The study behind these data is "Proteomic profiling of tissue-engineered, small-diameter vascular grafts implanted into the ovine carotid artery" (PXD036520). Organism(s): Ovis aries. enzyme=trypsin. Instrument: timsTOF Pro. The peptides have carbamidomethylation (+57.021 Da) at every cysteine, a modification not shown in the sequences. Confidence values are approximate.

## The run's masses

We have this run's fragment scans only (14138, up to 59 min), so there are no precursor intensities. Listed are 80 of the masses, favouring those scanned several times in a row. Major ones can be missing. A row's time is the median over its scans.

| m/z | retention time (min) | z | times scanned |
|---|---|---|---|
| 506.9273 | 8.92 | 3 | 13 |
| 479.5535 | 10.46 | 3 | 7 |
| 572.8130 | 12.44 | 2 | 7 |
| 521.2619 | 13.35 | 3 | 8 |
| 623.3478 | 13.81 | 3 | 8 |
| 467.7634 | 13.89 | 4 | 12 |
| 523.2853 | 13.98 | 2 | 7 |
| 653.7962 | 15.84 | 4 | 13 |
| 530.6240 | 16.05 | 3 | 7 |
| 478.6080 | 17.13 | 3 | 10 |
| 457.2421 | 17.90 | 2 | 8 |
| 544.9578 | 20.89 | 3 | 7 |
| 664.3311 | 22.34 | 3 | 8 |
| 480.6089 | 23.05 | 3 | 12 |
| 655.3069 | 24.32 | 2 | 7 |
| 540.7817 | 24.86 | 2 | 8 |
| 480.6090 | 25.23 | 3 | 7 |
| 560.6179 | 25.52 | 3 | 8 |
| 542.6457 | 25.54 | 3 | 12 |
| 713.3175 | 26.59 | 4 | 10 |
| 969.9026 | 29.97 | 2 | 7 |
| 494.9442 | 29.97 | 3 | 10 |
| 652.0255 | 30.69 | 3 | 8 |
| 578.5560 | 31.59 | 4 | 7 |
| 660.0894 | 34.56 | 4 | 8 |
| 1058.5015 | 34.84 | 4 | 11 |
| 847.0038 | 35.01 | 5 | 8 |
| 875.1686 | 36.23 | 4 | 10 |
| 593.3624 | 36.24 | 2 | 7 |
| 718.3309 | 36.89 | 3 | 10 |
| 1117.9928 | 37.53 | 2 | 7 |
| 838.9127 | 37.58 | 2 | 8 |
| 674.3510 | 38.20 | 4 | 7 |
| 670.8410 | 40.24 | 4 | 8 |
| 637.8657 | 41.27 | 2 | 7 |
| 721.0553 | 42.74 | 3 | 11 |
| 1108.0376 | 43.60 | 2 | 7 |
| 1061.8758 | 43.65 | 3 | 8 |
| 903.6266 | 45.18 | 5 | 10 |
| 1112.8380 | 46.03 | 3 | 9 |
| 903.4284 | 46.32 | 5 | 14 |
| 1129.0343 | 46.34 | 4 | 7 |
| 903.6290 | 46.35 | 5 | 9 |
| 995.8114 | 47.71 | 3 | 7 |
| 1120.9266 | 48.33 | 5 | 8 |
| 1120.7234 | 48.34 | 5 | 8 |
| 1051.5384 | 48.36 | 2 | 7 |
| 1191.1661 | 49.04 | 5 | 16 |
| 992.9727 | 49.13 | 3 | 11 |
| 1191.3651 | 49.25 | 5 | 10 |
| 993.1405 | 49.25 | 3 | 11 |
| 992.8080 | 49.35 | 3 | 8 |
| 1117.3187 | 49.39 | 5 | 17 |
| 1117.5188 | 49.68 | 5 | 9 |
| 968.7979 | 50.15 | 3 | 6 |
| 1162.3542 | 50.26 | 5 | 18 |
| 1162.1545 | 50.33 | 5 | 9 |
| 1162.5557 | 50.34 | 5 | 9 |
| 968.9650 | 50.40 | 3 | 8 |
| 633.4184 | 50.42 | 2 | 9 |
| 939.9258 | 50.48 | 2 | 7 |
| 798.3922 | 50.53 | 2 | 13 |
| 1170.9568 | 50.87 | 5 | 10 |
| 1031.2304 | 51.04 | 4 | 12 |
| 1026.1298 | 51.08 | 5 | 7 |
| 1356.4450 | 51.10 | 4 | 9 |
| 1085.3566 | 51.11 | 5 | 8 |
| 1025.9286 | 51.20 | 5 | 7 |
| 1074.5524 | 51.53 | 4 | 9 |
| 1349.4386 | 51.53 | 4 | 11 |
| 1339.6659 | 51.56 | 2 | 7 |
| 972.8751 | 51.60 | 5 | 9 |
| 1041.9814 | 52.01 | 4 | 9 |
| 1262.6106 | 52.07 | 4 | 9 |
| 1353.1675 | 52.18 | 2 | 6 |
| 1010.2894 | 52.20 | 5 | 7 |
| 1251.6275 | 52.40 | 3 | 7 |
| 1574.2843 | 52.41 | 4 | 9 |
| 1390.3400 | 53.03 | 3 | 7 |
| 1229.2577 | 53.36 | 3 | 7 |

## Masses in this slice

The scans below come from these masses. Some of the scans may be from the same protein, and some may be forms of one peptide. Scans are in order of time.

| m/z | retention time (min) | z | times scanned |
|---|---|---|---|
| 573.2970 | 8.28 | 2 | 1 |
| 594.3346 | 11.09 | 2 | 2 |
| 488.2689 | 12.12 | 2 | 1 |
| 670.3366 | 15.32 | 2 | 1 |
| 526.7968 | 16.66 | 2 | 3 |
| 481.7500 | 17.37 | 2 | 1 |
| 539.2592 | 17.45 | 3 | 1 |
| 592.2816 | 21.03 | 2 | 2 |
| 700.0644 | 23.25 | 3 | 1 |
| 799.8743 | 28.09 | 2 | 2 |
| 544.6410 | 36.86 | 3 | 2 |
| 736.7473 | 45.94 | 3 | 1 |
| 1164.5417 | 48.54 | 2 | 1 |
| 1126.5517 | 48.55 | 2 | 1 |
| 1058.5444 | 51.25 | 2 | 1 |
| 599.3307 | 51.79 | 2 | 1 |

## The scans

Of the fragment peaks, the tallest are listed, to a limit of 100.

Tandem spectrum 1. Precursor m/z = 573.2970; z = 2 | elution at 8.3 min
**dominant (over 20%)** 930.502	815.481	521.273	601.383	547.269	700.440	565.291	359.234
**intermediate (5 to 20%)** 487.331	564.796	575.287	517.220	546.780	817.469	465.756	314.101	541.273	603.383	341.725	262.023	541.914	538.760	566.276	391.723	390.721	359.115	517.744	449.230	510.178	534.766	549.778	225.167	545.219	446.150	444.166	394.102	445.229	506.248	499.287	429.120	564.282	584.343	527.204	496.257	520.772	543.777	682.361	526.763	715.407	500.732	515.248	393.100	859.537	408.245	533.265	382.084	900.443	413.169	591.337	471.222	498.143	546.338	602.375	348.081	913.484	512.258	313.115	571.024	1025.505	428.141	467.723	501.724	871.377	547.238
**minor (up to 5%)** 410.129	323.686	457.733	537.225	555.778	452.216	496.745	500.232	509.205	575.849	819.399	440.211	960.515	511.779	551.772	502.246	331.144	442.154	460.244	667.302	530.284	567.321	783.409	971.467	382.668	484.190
Fragment ions: 359.234 -> y3 +IAR, 487.331 -> y4 +K, 601.383 -> y5 +N, 700.440 -> y6 +V, 815.481 -> y7 +D, 408.245 -> y7 2+, 930.502 -> y8 +D, 465.756 -> y8 2+, 446.150 -> b4, 545.219 -> b5 +V, 900.443 -> b8 +NKI, 971.467 -> b9 +A, 584.343 -> y5-NH3, 913.484 -> y8-NH3, 520.772 -> y9-H2O 2+, 521.273 -> y9-NH3 2+, 313.115 -> b3-H2O, 314.101 -> b3-NH3, 428.141 -> b4-H2O, 429.120 -> b4-NH3, 527.204 -> b5-H2O, 564.796 -> precursor-NH3 2+
Leading candidate: SQDDVNKIAR - secure

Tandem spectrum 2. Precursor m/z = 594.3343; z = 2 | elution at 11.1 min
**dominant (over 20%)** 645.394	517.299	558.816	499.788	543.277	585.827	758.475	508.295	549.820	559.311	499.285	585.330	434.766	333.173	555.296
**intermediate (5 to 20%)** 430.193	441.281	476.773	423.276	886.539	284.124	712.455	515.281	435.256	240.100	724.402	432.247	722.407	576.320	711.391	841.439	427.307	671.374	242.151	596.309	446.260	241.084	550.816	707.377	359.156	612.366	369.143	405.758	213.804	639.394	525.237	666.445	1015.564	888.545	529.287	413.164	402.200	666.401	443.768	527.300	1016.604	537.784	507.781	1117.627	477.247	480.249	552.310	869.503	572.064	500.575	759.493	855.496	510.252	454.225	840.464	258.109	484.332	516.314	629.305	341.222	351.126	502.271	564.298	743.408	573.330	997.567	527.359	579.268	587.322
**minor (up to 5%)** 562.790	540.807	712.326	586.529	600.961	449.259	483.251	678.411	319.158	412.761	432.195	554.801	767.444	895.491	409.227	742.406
Fragment ions: 333.173 -> y3 +GEK, 446.260 -> y4 +L, 517.299 -> y5 +A, 645.394 -> y6 +K, 758.475 -> y7 +L, 886.539 -> y8 +Q, 443.768 -> y8 2+, 1015.564 -> y9 +E, 508.295 -> y9 2+, 558.816 -> y10 2+ +T, 430.193 -> b4, 543.277 -> b5 +L, 671.374 -> b6 +K, 742.406 -> b7 +A, 855.496 -> b8 +L, 499.285 -> y5-H2O, 869.503 -> y8-NH3, 434.766 -> y8-H2O 2+, 435.256 -> y8-NH3 2+, 997.567 -> y9-H2O, 499.788 -> y9-NH3 2+, 549.820 -> y10-H2O 2+, 284.124 -> b3-H2O, 413.164 -> b4-NH3, 724.402 -> b7-H2O, 895.491 -> b9-NH3, 402.200 -> a4, 515.281 -> a5, 585.330 -> precursor-H2O 2+, 585.827 -> precursor-NH3 2+, 242.151 -> QL internal, 258.109 -> EQ internal, 359.156 -> TEQ internal, 441.281 -> QLKA internal
Leading candidate: ATEQLKALGEK - secure

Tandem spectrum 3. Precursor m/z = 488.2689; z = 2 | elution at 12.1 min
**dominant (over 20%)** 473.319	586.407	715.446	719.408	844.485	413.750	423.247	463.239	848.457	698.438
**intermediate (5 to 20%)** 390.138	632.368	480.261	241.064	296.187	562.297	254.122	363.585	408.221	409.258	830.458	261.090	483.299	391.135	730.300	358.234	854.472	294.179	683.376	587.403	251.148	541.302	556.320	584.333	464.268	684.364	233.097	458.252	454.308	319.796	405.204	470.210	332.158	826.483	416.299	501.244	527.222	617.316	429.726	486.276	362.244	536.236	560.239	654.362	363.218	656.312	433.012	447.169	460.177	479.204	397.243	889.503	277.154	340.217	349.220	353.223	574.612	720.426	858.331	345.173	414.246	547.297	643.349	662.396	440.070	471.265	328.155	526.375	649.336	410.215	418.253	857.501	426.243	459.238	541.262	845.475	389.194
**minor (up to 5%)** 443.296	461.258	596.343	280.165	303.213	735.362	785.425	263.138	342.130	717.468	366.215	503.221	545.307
Fragment ions: 303.213 -> y2 +KR, 416.299 -> y3 +L, 473.319 -> y4 +G, 586.407 -> y5 +I, 715.446 -> y6 +E, 844.485 -> y7 +E, 261.090 -> b2 +ME, 390.138 -> b3 +E, 503.221 -> b4 +I, 560.239 -> b5 +G, 349.220 -> y6-H2O 2+, 826.483 -> y7-H2O, 413.750 -> y7-H2O 2+, 233.097 -> a2
Leading candidate: MEEIGLKR - secure

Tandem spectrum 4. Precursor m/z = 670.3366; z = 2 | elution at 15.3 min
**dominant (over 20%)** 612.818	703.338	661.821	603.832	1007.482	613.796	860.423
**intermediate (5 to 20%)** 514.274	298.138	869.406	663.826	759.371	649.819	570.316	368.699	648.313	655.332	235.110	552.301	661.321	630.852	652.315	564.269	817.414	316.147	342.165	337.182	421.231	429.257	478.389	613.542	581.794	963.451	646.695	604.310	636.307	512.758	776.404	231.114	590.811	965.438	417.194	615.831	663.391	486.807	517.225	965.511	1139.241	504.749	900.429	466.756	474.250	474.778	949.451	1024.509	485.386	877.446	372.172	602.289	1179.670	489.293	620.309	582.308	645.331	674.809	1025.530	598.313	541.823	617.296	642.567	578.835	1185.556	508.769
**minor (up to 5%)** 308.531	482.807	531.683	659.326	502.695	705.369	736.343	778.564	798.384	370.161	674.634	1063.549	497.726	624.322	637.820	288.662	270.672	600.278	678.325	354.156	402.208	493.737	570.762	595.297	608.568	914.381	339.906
Fragment ions: 489.293 -> y4, 705.369 -> y6 +ES, 776.404 -> y7 +A, 877.446 -> y8 +T, 1024.509 -> y9 +F, 512.758 -> y9 2+, 612.818 -> y11 2+ +SL, 316.147 -> b3 +DSL, 564.269 -> b5 +FT, 759.371 -> y7-NH3, 860.423 -> y8-NH3, 1007.482 -> y9-NH3, 604.310 -> y11-NH3 2+, 298.138 -> b3-H2O, 617.296 -> b6-H2O, 661.321 -> precursor-H2O 2+, 661.821 -> precursor-NH3 2+, 402.208 -> SGTR internal
Leading candidate: DSLFTAESGTRR - secure

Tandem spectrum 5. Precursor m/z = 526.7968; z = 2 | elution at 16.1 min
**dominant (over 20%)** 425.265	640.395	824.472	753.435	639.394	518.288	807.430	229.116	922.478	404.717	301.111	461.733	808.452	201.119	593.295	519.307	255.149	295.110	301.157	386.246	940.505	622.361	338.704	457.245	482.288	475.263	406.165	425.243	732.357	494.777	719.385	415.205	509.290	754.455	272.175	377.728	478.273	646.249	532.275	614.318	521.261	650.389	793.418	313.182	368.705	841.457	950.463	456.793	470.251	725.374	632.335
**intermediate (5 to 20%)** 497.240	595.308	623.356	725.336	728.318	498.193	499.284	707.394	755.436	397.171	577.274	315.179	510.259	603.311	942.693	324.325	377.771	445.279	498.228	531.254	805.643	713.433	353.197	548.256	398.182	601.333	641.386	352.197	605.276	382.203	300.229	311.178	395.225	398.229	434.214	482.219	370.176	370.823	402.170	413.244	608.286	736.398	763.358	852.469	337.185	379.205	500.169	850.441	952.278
Fragment ions: 425.265 -> y3 +IHR, 639.394 -> y5 +LT, 753.435 -> y6 +N, 824.472 -> y7 +A, 470.251 -> y8 2+ +D, 229.116 -> b2 +LD, 509.290 -> y4-NH3, 255.149 -> y4-NH3 2+, 622.361 -> y5-NH3, 736.398 -> y6-NH3, 368.705 -> y6-NH3 2+, 922.478 -> y8-NH3, 461.733 -> y8-NH3 2+, 397.171 -> b4-NH3, 510.259 -> b5-NH3, 201.119 -> a2, 518.288 -> precursor-NH3 2+, 352.197 -> TIH internal
Leading candidate: LDANLTIHR - secure

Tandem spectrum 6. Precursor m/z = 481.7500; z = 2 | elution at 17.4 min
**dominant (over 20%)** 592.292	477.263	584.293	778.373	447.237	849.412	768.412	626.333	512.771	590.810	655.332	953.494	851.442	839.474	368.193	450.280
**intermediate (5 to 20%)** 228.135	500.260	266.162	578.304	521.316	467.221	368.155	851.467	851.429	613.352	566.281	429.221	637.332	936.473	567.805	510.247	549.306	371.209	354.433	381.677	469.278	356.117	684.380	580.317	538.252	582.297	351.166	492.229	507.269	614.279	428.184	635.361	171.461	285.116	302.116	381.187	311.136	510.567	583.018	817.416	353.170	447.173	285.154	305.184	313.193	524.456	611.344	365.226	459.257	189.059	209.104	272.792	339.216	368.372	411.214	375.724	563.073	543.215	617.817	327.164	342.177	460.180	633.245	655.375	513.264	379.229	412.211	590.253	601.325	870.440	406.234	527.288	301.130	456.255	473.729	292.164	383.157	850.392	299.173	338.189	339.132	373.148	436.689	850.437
Fragment ions: 305.184 -> y3 +SAK, 406.234 -> y4 +T, 477.263 -> y5 +A, 592.292 -> y6 +D, 778.373 -> y7 +W, 849.412 -> y8 +A, 371.209 -> b3 +LAW, 459.257 -> y5-H2O
Leading candidate: LAWDATSAK - secure

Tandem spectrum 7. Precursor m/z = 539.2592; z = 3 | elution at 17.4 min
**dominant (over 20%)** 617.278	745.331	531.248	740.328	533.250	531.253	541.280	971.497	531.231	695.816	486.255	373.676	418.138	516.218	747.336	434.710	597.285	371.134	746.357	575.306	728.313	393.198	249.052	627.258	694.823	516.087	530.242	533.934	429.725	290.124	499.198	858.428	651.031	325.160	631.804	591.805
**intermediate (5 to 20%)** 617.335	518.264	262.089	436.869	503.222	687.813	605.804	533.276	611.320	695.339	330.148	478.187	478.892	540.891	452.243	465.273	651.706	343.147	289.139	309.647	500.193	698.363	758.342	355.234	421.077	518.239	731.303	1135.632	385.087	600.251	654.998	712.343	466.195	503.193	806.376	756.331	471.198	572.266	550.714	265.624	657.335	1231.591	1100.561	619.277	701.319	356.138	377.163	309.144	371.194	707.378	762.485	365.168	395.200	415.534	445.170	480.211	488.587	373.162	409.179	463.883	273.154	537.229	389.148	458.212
Fragment ions: 393.198 -> y3 +MSR, 530.242 -> y4 +H, 265.624 -> y4 2+, 617.278 -> y5 +S, 309.144 -> y5 2+, 745.331 -> y6 +Q, 858.428 -> y7 +I, 971.497 -> y8 +L, 486.255 -> y8 2+, 694.823 -> y11 2+ +CEQ, 758.342 -> b6, 600.251 -> y5-NH3, 728.313 -> y6-NH3, 541.280 -> y9-H2O 2+, 605.804 -> y10-H2O 2+, 371.134 -> b3-NH3, 499.198 -> b4-H2O, 627.258 -> b5-H2O, 740.328 -> b6-H2O, 533.250 -> precursor-H2O 3+, 355.234 -> QLI internal, 356.138 -> SHM internal, 389.148 -> VCE internal, 418.138 -> CEQ internal
Leading candidate: QVCEQLIQSHMSR - secure

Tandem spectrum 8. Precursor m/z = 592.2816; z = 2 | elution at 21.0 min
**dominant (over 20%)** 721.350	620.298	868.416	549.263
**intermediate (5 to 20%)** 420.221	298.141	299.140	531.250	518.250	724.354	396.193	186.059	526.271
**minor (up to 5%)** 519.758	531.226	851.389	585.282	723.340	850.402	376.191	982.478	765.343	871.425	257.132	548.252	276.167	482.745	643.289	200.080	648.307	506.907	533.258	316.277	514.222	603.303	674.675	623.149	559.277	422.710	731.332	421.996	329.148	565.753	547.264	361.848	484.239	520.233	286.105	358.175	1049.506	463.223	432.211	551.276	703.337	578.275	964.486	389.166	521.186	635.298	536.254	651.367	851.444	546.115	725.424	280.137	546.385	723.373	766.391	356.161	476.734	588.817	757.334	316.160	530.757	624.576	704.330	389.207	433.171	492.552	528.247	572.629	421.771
Relative to scan 4, this peptide measures about 156.11 Da lighter. Shifted by that mass: that scan's y6 to 549.263 (y5 here), y7 to 620.298 (y6 here), y8 to 721.350 (y7 here), y9 to 868.416 (y8 here).
Fragment ions: 276.167 -> y2 +TR, 420.221 -> y4 +SG, 549.263 -> y5 +E, 620.298 -> y6 +A, 721.350 -> y7 +T, 868.416 -> y8 +F, 463.223 -> b4, 635.298 -> b6 +TA, 851.389 -> b8 +ES, 316.160 -> y3-NH3, 531.250 -> y5-H2O, 703.337 -> y7-H2O, 704.330 -> y7-NH3, 850.402 -> y8-H2O, 964.486 -> y9-NH3, 482.745 -> y9-NH3 2+, 298.141 -> b3-H2O, 389.166 -> TAES internal
Leading candidate: DSLFTAESGTR - secure

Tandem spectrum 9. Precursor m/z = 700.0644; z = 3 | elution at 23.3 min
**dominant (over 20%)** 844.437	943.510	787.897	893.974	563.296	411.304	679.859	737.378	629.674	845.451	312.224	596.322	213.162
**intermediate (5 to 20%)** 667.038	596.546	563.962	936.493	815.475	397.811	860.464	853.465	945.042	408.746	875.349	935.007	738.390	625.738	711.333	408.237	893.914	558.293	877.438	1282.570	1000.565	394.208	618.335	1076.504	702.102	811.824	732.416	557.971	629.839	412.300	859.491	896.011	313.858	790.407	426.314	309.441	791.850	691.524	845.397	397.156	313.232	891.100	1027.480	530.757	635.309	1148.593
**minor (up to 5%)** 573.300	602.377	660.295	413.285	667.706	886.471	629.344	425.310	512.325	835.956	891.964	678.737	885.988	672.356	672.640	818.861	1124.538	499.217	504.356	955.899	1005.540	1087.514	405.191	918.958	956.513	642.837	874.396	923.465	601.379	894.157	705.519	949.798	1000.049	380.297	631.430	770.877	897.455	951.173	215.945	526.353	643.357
Relative to scan 1, this peptide measures about 952.59 Da heavier. Recurring here: that scan's y5, y7 and y7 2+.
Fragment ions: 601.379 -> y5, 815.475 -> y7 +DV, 408.237 -> y7 2+, 573.300 -> y10 2+ +SQD, 679.859 -> y12 2+ +GR, 737.378 -> y13 2+ +D, 787.897 -> y14 2+ +T, 844.437 -> y15 2+ +I, 893.974 -> y16 2+ +V, 596.322 -> y16 3+, 943.510 -> y17 2+ +V, 629.344 -> y17 3+, 1000.049 -> y18 2+ +I, 667.038 -> y18 3+, 213.162 -> b2 +VI, 312.224 -> b3 +V, 411.304 -> b4 +V, 642.837 -> y11-NH3 2+, 935.007 -> y17-NH3 2+, 425.310 -> IVVI internal
Leading candidate: VIVVITDGRSQDDVNKIAR - probable

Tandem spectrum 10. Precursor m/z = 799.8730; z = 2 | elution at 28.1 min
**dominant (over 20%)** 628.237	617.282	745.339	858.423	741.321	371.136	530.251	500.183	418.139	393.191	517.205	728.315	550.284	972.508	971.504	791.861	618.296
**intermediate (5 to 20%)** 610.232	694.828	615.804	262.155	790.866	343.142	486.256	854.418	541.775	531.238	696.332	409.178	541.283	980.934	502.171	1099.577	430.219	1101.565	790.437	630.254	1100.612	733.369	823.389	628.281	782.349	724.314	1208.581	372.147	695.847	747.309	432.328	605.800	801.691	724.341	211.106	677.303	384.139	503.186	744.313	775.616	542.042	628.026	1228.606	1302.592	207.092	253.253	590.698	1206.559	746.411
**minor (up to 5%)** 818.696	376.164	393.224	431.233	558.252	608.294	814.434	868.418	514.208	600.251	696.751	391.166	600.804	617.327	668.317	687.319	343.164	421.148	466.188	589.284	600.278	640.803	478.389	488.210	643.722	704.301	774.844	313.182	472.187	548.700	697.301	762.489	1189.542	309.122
Relative to scan 7, this peptide measures about 17.02 Da lighter. Shared peaks include scan 7's y3, y4, y5, y6, y7, y8, y8 2+ and y11 2+. Shifted by that mass: scan 7's b6 to 741.321.
Fragment ions: 262.155 -> y2 +SR, 393.191 -> y3 +M, 530.251 -> y4 +H, 617.282 -> y5 +S, 745.339 -> y6 +Q, 858.423 -> y7 +I, 971.504 -> y8 +L, 486.256 -> y8 2+, 1099.577 -> y9 +Q, 550.284 -> y9 2+, 1228.606 -> y10 +E, 694.828 -> y11 2+ +C, 211.106 -> b2 +[Gln->pyro-Glu]-QV, 371.136 -> b3 +C, 500.183 -> b4 +E, 628.237 -> b5 +Q, 741.321 -> b6 +L, 854.418 -> b7 +I, 1206.559 -> b10 +QSH, 376.164 -> y3-NH3, 600.251 -> y5-NH3, 728.315 -> y6-NH3, 541.283 -> y9-H2O 2+, 541.775 -> y9-NH3 2+, 605.800 -> y10-H2O 2+, 610.232 -> b5-H2O, 1189.542 -> b10-NH3, 704.301 -> b12-NH3 2+, 343.142 -> a3, 472.187 -> a4, 790.866 -> precursor-H2O 2+, 418.139 -> CEQ internal, 517.205 -> VCEQ internal, 972.508 -> y8 M+1
Leading candidate: [Gln->pyro-Glu]-QVCEQLIQSHMSR - secure

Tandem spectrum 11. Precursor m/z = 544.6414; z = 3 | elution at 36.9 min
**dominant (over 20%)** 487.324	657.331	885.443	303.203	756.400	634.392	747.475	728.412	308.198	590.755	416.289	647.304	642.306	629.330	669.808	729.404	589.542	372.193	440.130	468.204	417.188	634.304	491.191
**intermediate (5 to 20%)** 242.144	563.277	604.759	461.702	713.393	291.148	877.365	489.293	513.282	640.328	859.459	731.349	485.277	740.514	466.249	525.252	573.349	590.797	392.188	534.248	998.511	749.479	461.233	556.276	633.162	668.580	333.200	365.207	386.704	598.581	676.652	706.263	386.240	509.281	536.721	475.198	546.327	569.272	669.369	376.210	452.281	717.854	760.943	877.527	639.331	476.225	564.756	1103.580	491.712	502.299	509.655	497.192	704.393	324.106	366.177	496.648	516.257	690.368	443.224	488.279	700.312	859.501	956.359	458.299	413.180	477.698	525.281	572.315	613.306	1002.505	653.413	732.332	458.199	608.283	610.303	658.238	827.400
Fragment ions: 303.203 -> y3 +GVK, 416.289 -> y4 +I, 487.324 -> y5 +A, 634.392 -> y6 +F, 747.475 -> y7 +L, 513.282 -> b4, 657.331 -> b6 +SG, 756.400 -> b7 +V, 885.443 -> b8 +E, 443.224 -> b8 2+, 859.501 -> y8-NH3
Leading candidate: NLRESGVELFAIGVK - secure

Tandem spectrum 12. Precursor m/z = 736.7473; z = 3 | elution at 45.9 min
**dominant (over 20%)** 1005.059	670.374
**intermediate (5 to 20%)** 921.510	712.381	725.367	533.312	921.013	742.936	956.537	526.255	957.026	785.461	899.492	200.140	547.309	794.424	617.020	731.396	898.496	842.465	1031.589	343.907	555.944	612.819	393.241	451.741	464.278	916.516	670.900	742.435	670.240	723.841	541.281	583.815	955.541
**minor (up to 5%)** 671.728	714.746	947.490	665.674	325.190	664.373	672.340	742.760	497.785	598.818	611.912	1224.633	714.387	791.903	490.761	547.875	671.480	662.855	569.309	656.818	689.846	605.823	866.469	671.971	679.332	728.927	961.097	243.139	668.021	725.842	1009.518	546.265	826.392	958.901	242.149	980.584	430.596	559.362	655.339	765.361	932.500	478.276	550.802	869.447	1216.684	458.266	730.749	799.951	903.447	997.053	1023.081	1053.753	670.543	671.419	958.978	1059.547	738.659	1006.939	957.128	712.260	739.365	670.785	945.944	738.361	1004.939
Fragment ions: 393.241 -> y7 2+, 916.516 -> y8 +M, 742.435 -> y13 2+, 799.951 -> y14 2+ +D, 921.013 -> y16 2+ +LE, 956.537 -> y17 2+ +A, 1005.059 -> y18 2+ +P, 670.374 -> y18 3+, 200.140 -> b2 +AK, 497.785 -> b9 2+, 712.381 -> b13 2+, 1031.589 -> b19 2+, 458.266 -> y4-H2O, 898.496 -> y8-H2O, 899.492 -> y8-NH3, 464.278 -> b5-NH3, 730.749 -> precursor-H2O 3+, 742.936 -> y13 2+ M+1, 921.510 -> y16 2+ M+1
Leading candidate: AKPALEDLRQGLMPVLESLK - probable

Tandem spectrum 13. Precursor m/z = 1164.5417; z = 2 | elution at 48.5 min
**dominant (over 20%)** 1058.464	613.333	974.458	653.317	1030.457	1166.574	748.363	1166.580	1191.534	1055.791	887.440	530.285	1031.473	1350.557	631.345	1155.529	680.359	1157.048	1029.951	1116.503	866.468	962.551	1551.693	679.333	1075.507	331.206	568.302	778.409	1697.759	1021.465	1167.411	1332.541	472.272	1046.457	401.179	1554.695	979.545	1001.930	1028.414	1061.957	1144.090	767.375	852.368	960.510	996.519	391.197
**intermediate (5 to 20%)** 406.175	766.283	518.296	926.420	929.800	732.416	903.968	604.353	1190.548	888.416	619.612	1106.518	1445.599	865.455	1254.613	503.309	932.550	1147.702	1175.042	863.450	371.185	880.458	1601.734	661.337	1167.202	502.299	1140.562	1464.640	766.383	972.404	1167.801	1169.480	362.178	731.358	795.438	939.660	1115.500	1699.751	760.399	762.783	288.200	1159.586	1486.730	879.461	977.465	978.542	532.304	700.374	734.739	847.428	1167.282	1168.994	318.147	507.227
Fragment ions: 288.200 -> y2 +IR, 653.317 -> y5 +SDY, 887.440 -> y7 +SF, 974.458 -> y8 +S, 1075.507 -> y9 +T, 1190.548 -> y10 +D, 1350.557 -> y11 +C, 1697.759 -> y14 +FSI, 1029.951 -> y17 2+ +PYT, 1058.464 -> y18 2+ +G, 631.345 -> b6, 778.409 -> b7 +F, 865.455 -> b8 +S, 978.542 -> b9 +I, 1332.541 -> y11-H2O, 1021.465 -> y17-NH3 2+, 1106.518 -> y19-NH3 2+, 613.333 -> b6-H2O, 760.399 -> b7-H2O, 847.428 -> b8-H2O, 960.510 -> b9-H2O, 1155.529 -> precursor-H2O 2+, 318.147 -> GPY internal, 1030.457 -> y17 2+ M+1
Leading candidate: VLGPYTFSICDTSSFSDYIR - secure

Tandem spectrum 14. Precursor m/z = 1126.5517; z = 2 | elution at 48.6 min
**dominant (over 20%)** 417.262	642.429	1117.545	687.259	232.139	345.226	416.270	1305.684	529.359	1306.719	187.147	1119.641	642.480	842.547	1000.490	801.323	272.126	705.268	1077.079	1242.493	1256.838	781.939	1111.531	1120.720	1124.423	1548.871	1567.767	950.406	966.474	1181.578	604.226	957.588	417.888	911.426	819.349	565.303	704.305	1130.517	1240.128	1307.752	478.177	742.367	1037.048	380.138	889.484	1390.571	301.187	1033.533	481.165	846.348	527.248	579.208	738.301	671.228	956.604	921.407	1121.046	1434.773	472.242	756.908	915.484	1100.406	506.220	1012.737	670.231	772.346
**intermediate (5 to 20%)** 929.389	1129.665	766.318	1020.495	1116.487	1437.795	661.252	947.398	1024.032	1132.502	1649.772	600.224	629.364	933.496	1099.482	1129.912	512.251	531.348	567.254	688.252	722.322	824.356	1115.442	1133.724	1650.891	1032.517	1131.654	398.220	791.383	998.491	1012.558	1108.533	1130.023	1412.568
Fragment ions: 232.139 -> y2 +GR, 345.226 -> y3 +I, 416.270 -> y4 +A, 642.429 -> y6 +LL, 842.547 -> y8 +TV, 956.604 -> y9 +N, 1119.641 -> y10 +Y, 1434.773 -> y13 +EGE, 1032.517 -> y19 2+, 604.226 -> b6, 705.268 -> b7 +T, 947.398 -> b9 +IE, 966.474 -> y18-NH3 2+, 687.259 -> b7-H2O, 688.252 -> b7-NH3, 801.323 -> b8-NH3, 929.389 -> b9-H2O, 1115.442 -> b11-H2O, 1117.545 -> precursor-H2O 2+, 472.242 -> QTIE internal
Leading candidate: STN[Deamidated]GDQTIEGEYNTVLLAIGR - probable

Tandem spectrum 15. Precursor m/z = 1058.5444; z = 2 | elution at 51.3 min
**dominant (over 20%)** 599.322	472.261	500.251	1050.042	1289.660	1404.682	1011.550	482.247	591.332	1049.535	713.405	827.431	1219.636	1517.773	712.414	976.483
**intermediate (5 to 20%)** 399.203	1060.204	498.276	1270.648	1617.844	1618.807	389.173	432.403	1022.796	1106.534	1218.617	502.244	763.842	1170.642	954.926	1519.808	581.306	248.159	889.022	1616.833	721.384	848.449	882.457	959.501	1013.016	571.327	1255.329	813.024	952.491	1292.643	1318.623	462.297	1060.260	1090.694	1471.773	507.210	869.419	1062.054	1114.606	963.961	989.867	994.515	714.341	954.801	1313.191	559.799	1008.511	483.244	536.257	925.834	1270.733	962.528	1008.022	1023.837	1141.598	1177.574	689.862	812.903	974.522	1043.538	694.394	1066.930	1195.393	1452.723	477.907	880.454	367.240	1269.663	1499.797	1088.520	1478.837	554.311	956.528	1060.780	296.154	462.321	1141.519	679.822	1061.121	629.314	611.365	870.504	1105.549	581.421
Fragment ions: 248.159 -> y2 +TK, 462.297 -> y4 +TI, 591.332 -> y5 +E, 848.449 -> y7 +QE, 976.483 -> y8 +Q, 1105.549 -> y9 +E, 1218.617 -> y10 +L, 1289.660 -> y11 +A, 1404.682 -> y12 +D, 1517.773 -> y13 +L, 1616.833 -> y14 +V, 959.501 -> y17 2+ +MGI, 1008.022 -> y18 2+ +P, 500.251 -> b5, 599.322 -> b6 +V, 712.414 -> b7 +L, 827.431 -> b8 +D, 1011.550 -> b10 +AL, 1088.520 -> y9-NH3, 482.247 -> b5-H2O, 581.306 -> b6-H2O, 694.394 -> b7-H2O, 880.454 -> b9-H2O, 472.261 -> a5, 571.327 -> a6, 1049.535 -> precursor-H2O 2+, 1050.042 -> precursor-NH3 2+, 399.203 -> PMGI internal, 498.276 -> PMGIV internal, 1617.844 -> y14 M+1
Leading candidate: TPMGIVLDALEQQEETITK - secure

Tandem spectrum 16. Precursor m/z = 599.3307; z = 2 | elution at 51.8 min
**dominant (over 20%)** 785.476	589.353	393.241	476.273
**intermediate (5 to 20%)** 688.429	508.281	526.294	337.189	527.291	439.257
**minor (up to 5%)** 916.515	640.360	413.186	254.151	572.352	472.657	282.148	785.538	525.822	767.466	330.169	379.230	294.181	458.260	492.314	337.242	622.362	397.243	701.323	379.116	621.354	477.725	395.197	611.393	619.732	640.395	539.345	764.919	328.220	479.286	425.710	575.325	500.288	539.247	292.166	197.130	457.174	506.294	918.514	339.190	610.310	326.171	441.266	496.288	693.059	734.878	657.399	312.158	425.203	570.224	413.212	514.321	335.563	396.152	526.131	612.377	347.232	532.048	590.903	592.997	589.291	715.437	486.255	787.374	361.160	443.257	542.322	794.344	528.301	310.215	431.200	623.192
Fragment ions: 347.232 -> y3 +SLK, 476.273 -> y4 +E, 589.353 -> y5 +L, 688.429 -> y6 +V, 785.476 -> y7 +P, 393.241 -> y7 2+, 916.515 -> y8 +M, 282.148 -> b3 +[Gln->pyro-Glu]-QGL, 413.186 -> b4 +M, 458.260 -> y4-H2O, 767.466 -> y7-H2O, 506.294 -> y9-H2O 2+, 396.152 -> b4-NH3, 254.151 -> a3, 197.130 -> PV internal, 310.215 -> PVL internal, 312.158 -> LES-H2O internal, 330.169 -> LES internal, 439.257 -> PVLE internal
Leading candidate: [Gln->pyro-Glu]-QGLMPVLESLK - secure

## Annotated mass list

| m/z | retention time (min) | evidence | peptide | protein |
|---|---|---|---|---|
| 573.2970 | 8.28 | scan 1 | SQDDVNKIAR | COL14A1 |
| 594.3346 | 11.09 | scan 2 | ATEQLKALGEK | APOA1 |
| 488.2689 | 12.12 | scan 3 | MEEIGLKR | ARL6IP5 |
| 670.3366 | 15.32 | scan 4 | DSLFTAESGTRR | COL14A1 |
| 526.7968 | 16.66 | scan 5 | LDANLTIHR | VWA5A |
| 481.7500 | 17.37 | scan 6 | LAWDATSAK | COL14A1 |
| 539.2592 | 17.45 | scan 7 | QVCEQLIQSHMSR | COL14A1 |
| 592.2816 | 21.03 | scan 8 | DSLFTAESGTR | COL14A1 |
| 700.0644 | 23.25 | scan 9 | VIVVITDGRSQDDVNKIAR | COL14A1 |
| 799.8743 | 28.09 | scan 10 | [Gln->pyro-Glu]-QVCEQLIQSHMSR | COL14A1 |
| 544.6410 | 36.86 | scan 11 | NLRESGVELFAIGVK | COL14A1 |
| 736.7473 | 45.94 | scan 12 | AKPALEDLRQGLMPVLESLK | APOA1 |
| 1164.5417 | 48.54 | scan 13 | VLGPYTFSICDTSSFSDYIR | UBA1 |
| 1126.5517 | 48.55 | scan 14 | STN[Deamidated]GDQTIEGEYNTVLLAIGR | Thioredoxin reductase 1, cytoplasmic (A0A836D836) |
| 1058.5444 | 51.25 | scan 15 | TPMGIVLDALEQQEETITK | ARL6IP5 |
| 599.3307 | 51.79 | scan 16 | [Gln->pyro-Glu]-QGLMPVLESLK | APOA1 |

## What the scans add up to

- Scans 1, 4, 6, 7, 8, 9, 10 and 11: 7 peptides of Collagen type XIV alpha 1 chain (COL14A1, A0AC11D2D4). These scans cover residues 289-303, 561-569, 1130-1141, 1146-1164 and 1631-1643 of its 1887 residues.
- Scans 2, 12 and 16: 3 peptides of Apolipoprotein A1 (APOA1, A0AC11CS51). These scans cover residues 203-233 of its 250 residues.
- Scans 3 and 15: 2 peptides of ADP ribosylation factor like GTPase 6 interacting protein 5 (ARL6IP5, A0AC11EFW8). These scans cover residues 160-186 of its 196 residues.